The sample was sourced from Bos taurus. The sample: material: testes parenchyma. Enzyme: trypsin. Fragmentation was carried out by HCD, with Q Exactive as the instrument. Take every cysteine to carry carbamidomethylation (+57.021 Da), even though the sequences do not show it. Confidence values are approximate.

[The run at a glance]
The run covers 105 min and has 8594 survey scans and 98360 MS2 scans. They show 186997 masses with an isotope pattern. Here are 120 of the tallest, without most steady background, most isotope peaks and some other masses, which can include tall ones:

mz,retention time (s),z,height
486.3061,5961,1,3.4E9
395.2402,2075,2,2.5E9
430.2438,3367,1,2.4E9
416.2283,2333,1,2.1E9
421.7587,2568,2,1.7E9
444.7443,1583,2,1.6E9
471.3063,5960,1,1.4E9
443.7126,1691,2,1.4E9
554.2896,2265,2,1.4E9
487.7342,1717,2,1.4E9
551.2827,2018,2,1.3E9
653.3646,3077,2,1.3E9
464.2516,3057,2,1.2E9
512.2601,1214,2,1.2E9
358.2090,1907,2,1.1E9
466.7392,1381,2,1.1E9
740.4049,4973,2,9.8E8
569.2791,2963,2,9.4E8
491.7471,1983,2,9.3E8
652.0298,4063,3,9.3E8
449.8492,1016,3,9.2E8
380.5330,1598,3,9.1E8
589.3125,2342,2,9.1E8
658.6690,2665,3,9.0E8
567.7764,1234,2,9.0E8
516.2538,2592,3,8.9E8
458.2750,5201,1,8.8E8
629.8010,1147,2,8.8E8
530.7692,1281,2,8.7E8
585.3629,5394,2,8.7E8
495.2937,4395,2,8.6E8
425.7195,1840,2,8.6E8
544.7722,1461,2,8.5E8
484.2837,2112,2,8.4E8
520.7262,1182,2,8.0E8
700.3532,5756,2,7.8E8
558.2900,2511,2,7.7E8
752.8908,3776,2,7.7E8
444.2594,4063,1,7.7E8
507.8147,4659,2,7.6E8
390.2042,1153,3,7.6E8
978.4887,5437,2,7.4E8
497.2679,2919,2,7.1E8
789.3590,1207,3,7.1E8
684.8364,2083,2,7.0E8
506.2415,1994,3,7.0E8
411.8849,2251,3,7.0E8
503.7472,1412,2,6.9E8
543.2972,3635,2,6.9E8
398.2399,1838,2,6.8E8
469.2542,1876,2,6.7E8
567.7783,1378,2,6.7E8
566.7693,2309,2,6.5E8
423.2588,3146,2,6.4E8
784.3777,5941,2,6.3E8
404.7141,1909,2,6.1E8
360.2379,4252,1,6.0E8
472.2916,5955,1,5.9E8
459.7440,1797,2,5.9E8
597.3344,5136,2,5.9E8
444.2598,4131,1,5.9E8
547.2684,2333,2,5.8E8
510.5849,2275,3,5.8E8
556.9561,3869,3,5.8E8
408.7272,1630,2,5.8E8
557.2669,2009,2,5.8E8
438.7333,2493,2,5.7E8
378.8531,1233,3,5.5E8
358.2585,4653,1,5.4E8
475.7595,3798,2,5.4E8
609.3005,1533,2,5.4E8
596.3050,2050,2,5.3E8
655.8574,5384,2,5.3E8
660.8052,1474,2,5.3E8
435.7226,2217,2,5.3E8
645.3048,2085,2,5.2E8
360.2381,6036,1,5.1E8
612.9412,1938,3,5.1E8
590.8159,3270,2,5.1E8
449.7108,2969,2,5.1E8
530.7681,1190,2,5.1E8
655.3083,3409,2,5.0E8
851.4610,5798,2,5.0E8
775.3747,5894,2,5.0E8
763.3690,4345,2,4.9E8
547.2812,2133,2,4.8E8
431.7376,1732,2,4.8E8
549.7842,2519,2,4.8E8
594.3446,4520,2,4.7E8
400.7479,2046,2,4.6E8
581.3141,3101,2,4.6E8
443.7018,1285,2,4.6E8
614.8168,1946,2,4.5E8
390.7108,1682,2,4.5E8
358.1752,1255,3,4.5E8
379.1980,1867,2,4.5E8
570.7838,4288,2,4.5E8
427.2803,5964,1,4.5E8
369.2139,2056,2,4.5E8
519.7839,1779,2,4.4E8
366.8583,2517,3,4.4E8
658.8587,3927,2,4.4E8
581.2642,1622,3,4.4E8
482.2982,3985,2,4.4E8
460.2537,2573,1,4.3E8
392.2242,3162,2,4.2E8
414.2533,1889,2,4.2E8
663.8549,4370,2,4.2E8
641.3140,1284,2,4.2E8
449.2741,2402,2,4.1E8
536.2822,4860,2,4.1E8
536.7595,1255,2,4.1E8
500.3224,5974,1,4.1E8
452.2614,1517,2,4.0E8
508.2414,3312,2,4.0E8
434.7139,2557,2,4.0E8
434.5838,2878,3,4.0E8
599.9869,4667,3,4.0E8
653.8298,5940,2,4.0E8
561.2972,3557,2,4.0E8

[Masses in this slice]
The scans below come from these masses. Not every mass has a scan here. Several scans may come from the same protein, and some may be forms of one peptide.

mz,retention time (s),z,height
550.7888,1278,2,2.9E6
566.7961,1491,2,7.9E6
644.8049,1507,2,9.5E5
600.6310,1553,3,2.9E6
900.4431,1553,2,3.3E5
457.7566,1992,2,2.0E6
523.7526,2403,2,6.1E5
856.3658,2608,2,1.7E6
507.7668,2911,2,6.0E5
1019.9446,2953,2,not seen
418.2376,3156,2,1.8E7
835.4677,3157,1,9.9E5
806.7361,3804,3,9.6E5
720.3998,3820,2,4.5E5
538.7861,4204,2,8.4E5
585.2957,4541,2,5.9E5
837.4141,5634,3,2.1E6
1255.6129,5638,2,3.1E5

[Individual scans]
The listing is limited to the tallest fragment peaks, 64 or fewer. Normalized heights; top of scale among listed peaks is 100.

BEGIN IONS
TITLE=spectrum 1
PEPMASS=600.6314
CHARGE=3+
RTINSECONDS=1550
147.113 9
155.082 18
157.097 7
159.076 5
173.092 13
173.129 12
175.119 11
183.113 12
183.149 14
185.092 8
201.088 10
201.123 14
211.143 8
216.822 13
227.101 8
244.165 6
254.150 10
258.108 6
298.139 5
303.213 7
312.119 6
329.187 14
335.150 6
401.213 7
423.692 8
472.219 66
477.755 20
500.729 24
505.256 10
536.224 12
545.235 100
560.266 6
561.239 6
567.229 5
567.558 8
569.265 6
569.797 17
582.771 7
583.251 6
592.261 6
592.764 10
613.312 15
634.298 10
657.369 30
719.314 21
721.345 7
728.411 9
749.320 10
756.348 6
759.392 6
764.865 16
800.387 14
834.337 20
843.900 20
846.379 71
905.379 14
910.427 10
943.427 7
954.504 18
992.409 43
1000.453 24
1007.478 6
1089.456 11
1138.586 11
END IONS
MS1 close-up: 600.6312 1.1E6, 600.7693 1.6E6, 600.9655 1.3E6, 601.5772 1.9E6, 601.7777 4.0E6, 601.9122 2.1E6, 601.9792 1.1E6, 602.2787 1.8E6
Hits: {"LSASSESPSPEAPAADRK": 0.99}
From: Enoyl-CoA delta isomerase 2 (ECI2, F1MWY9)
Fragment matches: 147.113 y1, 303.213 y2, 657.369 y6, 329.187 y6++, 728.411 y7, 954.504 y9, 477.755 y9++, 1138.586 y11, 569.797 y11++, 613.312 y12++, 721.345 y14++, 764.865 y15++, 800.387 y16++, 843.900 y17++, 201.123 b2, 846.379 b9, 943.427 b10, 401.213 y3-NH3, 756.348 y15-NH3++, 183.113 b2-H2O, 254.150 b3-H2O, 173.129 a2, 244.165 a3, 298.139 int(PEA)
Another precursor seems to contribute: AEGPPDEAVCR (2+), giving 175.119 y1, 201.088 b2, 258.108 b3, 335.150 y2, 505.256 y4, 634.298 y5, 749.320 y6, 1000.453 y9

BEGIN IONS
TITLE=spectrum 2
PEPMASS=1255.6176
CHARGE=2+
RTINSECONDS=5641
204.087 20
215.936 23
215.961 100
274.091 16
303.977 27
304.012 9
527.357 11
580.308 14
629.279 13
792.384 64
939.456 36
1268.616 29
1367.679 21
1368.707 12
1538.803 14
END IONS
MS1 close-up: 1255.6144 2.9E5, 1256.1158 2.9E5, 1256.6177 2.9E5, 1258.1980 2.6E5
Hits: {"LTAQEACAQGLVTEVFPDGTFQK": 0.60}
From: Enoyl-CoA delta isomerase 2 (ECI2, F1MWY9), if the peptide is right
Fragment matches: 580.308 y5, 792.384 y7, 939.456 y8, 1268.616 y11, 1367.679 y12

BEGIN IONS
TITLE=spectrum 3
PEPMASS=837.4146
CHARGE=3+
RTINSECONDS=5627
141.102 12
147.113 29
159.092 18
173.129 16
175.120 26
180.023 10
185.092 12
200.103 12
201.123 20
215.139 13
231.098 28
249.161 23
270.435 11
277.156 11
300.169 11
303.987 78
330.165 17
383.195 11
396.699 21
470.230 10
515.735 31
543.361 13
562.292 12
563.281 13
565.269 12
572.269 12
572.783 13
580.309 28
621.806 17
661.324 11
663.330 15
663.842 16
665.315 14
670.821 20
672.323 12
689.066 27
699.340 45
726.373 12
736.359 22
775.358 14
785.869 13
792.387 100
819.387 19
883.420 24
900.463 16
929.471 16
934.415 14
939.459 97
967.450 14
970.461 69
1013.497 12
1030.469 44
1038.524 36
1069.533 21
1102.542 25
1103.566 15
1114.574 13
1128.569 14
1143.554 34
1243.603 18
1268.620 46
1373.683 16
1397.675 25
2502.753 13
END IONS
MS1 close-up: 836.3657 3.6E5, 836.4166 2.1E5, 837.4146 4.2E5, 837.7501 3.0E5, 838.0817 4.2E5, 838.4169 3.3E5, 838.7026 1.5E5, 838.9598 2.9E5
Hits: {"LTAQEACAQGLVTEVFPDGTFQK": 0.90}
From: Enoyl-CoA delta isomerase 2 (ECI2, F1MWY9)
Fragment matches: 147.113 y1, 580.309 y5, 792.387 y7, 396.699 y7++, 939.459 y8, 470.230 y8++, 1038.524 y9, 1268.620 y11, 215.139 b2, 1030.469 b10, 1143.554 b11, 562.292 y5-H2O, 563.281 y5-NH3, 775.358 y7-NH3, 330.165 int(VTE)
Another precursor seems to contribute: LYGPSSVSFAEDFVR (2+), giving 175.120 y1, 277.156 b2, 736.359 y6, 970.461 y8, 1069.533 y9, 1243.603 y11, 1397.675 y13

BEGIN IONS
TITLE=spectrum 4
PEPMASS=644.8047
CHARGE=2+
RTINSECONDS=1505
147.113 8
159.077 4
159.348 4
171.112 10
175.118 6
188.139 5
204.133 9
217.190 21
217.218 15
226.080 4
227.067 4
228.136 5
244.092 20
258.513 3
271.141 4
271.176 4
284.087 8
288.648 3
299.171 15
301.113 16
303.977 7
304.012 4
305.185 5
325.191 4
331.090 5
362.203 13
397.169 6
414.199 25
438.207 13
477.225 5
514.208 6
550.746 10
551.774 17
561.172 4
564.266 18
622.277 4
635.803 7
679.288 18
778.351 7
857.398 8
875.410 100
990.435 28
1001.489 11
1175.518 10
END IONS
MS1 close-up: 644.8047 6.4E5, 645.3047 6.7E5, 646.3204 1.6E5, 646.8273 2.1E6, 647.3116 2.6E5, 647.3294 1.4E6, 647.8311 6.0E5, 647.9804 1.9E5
Hits: {"LGQDPVDSDGTGK": 0.99}
From: Chromosome 23 C6orf47 homolog (C23H6orf47, A0AAA9SWL7)
Fragment matches: 147.113 y1, 204.133 y2, 305.185 y3, 362.203 y4, 477.225 y5, 564.266 y6, 679.288 y7, 778.351 y8, 875.410 y9, 438.207 y9++, 990.435 y10, 1175.518 y12, 171.112 b2, 299.171 b3, 414.199 b4, 857.398 y9-H2O, 550.746 y11-H2O++, 397.169 b4-NH3, 271.176 a3, 635.803 parent-H2O++, 159.077 int(GT), 244.092 int(QD), 301.113 int(GQD)

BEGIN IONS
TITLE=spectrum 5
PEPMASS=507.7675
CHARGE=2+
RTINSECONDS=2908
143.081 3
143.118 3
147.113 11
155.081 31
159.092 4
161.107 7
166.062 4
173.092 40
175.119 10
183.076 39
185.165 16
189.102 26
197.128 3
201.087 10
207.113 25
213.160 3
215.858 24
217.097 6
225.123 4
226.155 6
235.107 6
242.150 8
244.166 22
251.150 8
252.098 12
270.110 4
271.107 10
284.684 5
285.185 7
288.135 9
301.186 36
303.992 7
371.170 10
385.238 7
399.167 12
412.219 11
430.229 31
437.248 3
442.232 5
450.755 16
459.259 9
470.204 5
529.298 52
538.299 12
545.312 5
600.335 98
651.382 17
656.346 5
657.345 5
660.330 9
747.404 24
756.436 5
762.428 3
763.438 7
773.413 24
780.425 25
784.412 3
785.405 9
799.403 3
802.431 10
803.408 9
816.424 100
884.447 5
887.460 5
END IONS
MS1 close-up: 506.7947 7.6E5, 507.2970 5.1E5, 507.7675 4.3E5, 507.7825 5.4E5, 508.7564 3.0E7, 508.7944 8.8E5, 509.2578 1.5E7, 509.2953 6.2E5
Hits: {"AYEITYVR": 0.90}
From: Laminin subunit gamma 3 (LAMC3, F1N0T1)
Fragment matches: 175.119 y1, 437.248 y3, 538.299 y4, 651.382 y5, 780.425 y6, 235.107 b2, 217.097 b2-H2O, 207.113 a2

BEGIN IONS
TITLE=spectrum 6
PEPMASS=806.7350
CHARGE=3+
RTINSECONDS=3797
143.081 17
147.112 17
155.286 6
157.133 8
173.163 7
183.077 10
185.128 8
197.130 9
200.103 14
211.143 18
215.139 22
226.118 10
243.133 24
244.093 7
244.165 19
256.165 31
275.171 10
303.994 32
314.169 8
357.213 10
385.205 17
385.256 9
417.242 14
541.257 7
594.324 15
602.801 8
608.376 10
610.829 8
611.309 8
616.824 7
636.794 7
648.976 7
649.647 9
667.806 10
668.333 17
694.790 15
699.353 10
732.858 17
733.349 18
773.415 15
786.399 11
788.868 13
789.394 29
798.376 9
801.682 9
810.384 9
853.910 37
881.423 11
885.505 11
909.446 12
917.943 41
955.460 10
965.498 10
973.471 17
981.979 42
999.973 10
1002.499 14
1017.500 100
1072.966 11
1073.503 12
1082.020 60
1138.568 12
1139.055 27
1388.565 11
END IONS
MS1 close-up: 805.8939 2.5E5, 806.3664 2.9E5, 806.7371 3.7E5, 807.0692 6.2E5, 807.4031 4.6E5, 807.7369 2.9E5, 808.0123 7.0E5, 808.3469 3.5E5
Hits: {"AALEAQQELEDRYQEVQAAQK": 0.99}
From: Laminin subunit gamma 3 (LAMC3, F1N0T1)
Fragment matches: 147.112 y1, 275.171 y2, 417.242 y4, 773.415 y7, 610.829 y10++, 668.333 y11++, 732.858 y12++, 789.394 y13++, 853.910 y14++, 917.943 y15++, 981.979 y16++, 1017.500 y17++, 1082.020 y18++, 1138.568 y19++, 143.081 b2, 256.165 b3, 385.205 b4, 909.446 y15-NH3++, 973.471 y16-NH3++, 1073.503 y18-NH3++, 357.213 a4, 157.133 int(AL-CO), 185.128 int(AL), 200.103 int(AQ), 215.139 int(LE-CO), 243.133 int(LE), 314.169 int(ALE)

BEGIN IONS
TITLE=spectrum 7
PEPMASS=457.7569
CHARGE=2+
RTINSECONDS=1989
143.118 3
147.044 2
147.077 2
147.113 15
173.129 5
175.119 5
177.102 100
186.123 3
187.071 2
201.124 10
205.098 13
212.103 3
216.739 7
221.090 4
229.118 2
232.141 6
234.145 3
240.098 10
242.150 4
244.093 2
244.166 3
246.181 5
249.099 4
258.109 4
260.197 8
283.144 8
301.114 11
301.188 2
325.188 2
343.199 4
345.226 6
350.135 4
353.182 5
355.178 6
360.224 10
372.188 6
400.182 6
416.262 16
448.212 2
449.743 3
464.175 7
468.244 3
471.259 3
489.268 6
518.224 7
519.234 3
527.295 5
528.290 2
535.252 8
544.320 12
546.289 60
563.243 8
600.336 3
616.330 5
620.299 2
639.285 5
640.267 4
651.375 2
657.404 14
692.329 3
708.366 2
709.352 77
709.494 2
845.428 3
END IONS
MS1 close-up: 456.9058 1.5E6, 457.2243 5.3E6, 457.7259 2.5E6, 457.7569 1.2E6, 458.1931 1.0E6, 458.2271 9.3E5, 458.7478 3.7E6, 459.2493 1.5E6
Hits: {"EQLQALGR": 0.99}
From: Laminin subunit gamma 3 (LAMC3, F1N0T1)
Fragment matches: 175.119 y1, 232.141 y2, 345.226 y3, 416.262 y4, 544.320 y5, 657.404 y6, 258.109 b2, 527.295 y5-NH3, 240.098 b2-H2O, 353.182 b3-H2O, 343.199 a3

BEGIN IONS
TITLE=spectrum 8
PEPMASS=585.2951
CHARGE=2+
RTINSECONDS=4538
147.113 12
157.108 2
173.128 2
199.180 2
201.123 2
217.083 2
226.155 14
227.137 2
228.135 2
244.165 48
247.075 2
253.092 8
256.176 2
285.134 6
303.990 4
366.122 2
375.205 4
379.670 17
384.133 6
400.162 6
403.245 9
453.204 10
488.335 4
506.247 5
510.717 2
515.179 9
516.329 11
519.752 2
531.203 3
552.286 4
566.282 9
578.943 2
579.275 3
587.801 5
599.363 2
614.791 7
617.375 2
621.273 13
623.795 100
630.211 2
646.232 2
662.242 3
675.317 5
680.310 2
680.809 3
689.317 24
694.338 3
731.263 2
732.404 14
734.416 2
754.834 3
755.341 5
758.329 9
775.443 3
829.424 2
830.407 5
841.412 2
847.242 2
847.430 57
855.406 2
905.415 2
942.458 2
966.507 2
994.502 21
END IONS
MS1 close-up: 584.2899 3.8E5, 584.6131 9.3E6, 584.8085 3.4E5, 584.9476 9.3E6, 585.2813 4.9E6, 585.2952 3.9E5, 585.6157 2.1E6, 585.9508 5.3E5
Hits: {"LNTFGDDIFK": 0.90}
From: Laminin subunit gamma 3 (LAMC3, F1N0T1)
Fragment matches: 147.113 y1, 694.338 y6, 841.412 y7, 942.458 y8, 228.135 b2, 519.752 y9-H2O++
Another precursor seems to contribute: RVFITDDFHDMMPK (3+), giving 244.165 y2, 256.176 b2, 375.205 y3, 403.245 b3, 506.247 y4, 516.329 b4, 617.375 b5, 621.273 y5, 732.404 b6, 758.329 y6, 847.430 b7, 994.502 b8

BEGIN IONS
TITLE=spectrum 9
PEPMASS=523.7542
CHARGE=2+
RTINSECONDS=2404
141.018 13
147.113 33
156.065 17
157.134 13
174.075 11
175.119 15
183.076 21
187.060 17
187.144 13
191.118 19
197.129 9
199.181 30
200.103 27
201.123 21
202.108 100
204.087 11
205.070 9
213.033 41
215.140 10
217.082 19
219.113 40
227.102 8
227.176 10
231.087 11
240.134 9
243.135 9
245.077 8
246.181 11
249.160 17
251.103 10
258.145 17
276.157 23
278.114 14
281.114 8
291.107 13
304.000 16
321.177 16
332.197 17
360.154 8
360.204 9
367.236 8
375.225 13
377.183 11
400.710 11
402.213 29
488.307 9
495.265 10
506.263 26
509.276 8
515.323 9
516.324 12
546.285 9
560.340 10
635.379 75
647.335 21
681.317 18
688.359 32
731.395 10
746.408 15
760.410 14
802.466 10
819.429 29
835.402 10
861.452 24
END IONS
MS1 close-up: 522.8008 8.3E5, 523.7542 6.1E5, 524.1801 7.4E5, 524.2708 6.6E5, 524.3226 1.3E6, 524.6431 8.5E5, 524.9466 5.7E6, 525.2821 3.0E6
Hits: not identified

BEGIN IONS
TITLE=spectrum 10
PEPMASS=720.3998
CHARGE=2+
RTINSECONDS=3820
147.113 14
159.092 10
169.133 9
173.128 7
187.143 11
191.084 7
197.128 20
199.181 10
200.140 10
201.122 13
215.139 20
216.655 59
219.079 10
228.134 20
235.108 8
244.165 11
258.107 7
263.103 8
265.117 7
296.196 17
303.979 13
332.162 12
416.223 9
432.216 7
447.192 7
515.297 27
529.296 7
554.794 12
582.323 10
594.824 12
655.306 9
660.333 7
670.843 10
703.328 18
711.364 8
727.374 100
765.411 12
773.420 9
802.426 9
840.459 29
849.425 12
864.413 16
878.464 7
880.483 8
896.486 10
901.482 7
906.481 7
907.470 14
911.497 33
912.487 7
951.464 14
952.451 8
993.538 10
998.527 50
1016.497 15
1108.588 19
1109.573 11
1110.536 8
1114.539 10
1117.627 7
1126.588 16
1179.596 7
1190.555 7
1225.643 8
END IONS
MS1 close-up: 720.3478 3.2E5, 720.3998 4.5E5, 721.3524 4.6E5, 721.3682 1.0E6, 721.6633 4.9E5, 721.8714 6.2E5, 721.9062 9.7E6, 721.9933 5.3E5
Hits: {"ITVQSALPDVGSPR": 0.99}
From: Kinesin family member 13B (KIF13B, A0A3Q1NM85)
Fragment matches: 416.223 y4, 515.297 y5, 727.374 y7, 840.459 y8, 911.497 y9, 998.527 y10, 1126.588 y11, 1225.643 y12, 215.139 b2, 529.296 b5, 554.794 y11-H2O++, 197.128 b2-H2O, 296.196 b3-H2O, 582.323 b6-H2O, 187.143 a2, 173.128 int(TV-CO), 200.140 int(VQ-CO), 201.122 int(TV), 228.134 int(VQ)

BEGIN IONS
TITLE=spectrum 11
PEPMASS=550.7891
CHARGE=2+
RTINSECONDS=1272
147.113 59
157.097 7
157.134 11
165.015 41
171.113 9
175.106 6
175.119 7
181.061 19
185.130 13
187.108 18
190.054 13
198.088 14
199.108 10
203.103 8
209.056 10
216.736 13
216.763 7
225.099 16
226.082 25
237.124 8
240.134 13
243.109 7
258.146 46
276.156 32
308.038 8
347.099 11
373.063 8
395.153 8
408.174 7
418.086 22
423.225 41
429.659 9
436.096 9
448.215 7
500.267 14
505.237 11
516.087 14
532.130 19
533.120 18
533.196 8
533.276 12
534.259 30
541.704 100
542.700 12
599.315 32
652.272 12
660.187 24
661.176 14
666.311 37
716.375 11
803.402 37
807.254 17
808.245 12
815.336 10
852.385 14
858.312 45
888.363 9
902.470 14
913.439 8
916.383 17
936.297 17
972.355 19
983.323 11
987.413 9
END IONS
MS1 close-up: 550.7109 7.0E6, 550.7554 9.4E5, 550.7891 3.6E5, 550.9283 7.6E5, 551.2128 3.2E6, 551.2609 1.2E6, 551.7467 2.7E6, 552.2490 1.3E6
Hits: {"TPVSGQAGEVR": 0.90}
From: Laminin subunit gamma 3 (LAMC3, F1N0T1)
Fragment matches: 175.119 y1, 716.375 y7, 803.402 y8, 902.470 y9, 500.267 y10++, 199.108 b2, 171.113 a2
Another precursor seems to contribute: IATYM(+15.99)QSDR (2+), giving 185.130 b2, 505.237 y4, 652.272 y5, 815.336 y6, 916.383 y7

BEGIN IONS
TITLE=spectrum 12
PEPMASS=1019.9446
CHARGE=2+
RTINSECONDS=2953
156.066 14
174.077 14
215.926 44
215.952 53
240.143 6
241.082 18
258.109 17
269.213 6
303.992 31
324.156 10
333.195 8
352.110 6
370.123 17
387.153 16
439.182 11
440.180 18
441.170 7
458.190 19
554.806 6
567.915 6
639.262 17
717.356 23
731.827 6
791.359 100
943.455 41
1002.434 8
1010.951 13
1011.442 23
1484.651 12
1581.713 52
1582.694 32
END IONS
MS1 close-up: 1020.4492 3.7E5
Hits: {"QEEAPPEDAEPEPSEAWK": 0.90}
From: Protein 4.1 (EPB41, Q9N179)
Fragment matches: 333.195 y2, 717.356 y6, 943.455 y8, 1484.651 y13, 1581.713 y14, 791.359 y14++, 258.109 b2, 387.153 b3, 458.190 b4, 241.082 b2-NH3, 370.123 b3-NH3, 440.180 b4-H2O, 1010.951 parent-H2O++, 1011.442 parent-NH3++, 324.156 int(PPE), 439.182 int(PPED), 639.262 int(PPEDAE)

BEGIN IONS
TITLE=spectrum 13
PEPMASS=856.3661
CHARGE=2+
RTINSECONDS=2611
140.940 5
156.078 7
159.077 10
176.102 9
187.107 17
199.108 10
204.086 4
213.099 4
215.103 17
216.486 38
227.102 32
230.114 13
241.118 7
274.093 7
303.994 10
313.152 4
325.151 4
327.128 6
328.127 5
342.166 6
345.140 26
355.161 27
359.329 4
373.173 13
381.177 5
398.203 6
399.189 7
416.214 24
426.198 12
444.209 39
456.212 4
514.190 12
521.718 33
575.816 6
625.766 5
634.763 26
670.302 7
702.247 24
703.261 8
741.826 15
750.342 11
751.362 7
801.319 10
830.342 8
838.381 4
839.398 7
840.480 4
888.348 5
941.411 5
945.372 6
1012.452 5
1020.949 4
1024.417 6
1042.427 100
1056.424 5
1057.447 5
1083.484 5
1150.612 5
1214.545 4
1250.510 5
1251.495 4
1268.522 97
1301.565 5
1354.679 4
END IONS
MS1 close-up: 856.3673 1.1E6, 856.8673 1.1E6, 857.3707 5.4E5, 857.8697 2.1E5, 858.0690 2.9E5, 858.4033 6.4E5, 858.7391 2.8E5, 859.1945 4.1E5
Hits: {"N(+0.98)VTGAPEPGSVGMGEDGH": 0.98}
From: Amine oxidase (LOC100138645, A0AAA9T3Z5)
Fragment matches: 156.078 y1, 213.099 y2, 328.127 y3, 514.190 y5, 702.247 y7, 801.319 y8, 888.348 y9, 945.372 y10, 1042.427 y11, 521.718 y11++, 1268.522 y13, 634.763 y13++, 215.103 b2, 373.173 b4, 444.209 b5, 670.302 b7, 1024.417 y11-H2O, 1250.510 y13-H2O, 625.766 y13-H2O++, 355.161 b4-H2O, 426.198 b5-H2O, 187.107 a2, 416.214 a5, 159.077 int(TG), 199.108 int(PE-CO), 227.102 int(PE), 230.114 int(TGA), 381.177 int(PEPG), 398.203 int(PGSVG)

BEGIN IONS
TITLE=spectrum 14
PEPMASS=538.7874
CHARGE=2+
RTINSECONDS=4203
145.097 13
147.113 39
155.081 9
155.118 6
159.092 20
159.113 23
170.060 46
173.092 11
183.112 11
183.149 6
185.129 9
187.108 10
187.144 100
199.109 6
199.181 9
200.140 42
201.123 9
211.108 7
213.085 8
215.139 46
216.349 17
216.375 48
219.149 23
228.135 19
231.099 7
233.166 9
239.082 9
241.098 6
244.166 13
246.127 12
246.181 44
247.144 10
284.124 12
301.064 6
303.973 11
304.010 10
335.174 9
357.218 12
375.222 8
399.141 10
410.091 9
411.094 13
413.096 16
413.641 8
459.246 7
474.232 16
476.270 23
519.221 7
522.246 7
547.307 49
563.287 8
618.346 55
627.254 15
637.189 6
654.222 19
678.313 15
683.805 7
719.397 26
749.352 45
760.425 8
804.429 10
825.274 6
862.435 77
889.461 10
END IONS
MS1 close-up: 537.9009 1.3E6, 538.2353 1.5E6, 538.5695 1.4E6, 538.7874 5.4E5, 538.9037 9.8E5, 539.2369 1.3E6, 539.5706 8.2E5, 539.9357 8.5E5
Hits: {"TLLADVEGMK": 0.99}
From: Laminin subunit gamma 3 (LAMC3, F1N0T1)
Fragment matches: 147.113 y1, 335.174 y3, 563.287 y5, 678.313 y6, 749.352 y7, 862.435 y8, 215.139 b2, 187.144 a2

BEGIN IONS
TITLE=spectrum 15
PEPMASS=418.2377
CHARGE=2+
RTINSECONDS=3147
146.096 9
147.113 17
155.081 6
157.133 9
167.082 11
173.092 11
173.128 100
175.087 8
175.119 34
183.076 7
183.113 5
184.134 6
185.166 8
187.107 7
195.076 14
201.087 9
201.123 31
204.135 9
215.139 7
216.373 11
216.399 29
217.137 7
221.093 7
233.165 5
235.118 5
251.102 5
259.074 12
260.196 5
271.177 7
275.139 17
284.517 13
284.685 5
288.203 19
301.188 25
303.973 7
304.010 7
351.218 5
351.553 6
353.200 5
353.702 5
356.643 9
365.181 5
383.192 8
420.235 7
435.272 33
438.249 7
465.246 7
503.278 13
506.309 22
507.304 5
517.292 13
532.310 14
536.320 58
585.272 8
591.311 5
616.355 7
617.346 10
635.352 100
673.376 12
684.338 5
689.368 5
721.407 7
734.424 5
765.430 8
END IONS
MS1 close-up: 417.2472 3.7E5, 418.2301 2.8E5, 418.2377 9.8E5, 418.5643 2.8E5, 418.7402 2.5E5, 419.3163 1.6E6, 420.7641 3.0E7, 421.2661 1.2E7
Hits: {"TVEAFLR": 0.99}
From: Translation initiation factor eIF2B subunit beta (EIF2B2, Q5E9B4)
Fragment matches: 175.119 y1, 288.203 y2, 435.272 y3, 506.309 y4, 635.352 y5, 734.424 y6, 201.123 b2, 271.177 y2-NH3, 617.346 y5-H2O, 183.113 b2-H2O, 383.192 b4-H2O, 173.128 a2, 173.092 int(EA-CO), 183.076 int(EA-H2O), 201.087 int(EA)

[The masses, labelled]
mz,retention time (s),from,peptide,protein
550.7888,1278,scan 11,TPVSGQAGEVR,LAMC3
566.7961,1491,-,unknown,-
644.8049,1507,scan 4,LGQDPVDSDGTGK,C23H6orf47
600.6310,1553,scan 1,LSASSESPSPEAPAADRK,ECI2
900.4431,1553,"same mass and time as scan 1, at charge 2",LSASSESPSPEAPAADRK,ECI2
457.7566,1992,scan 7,EQLQALGR,LAMC3
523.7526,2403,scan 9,unknown,-
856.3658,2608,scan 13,N(+0.98)VTGAPEPGSVGMGEDGH,Amine oxidase (A0AAA9T3Z5)
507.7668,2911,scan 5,AYEITYVR,LAMC3
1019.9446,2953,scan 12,QEEAPPEDAEPEPSEAWK,EPB41
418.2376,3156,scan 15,TVEAFLR,EIF2B2
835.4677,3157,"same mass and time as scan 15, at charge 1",TVEAFLR,EIF2B2
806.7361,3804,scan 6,AALEAQQELEDRYQEVQAAQK,LAMC3
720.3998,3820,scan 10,ITVQSALPDVGSPR,KIF13B
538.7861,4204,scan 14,TLLADVEGMK,LAMC3
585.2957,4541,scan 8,LNTFGDDIFK,LAMC3
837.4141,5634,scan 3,LTAQEACAQGLVTEVFPDGTFQK,ECI2
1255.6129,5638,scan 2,LTAQEACAQGLVTEVFPDGTFQK (uncertain),"ECI2, if the peptide is right"

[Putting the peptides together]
- Scans 1 and 3: 2 peptides of Enoyl-CoA delta isomerase 2 (ECI2, F1MWY9). These scans cover residues 117-134 and 305-327 of its 393 residues. Scan 2 may belong here too.
- Scans 5, 6, 7, 8, 11 and 14: 6 peptides of Laminin subunit gamma 3 (LAMC3, F1N0T1). These scans cover residues 128-135, 242-251, 595-605, 1094-1101, 1207-1227 and 1345-1354 of its 1583 residues.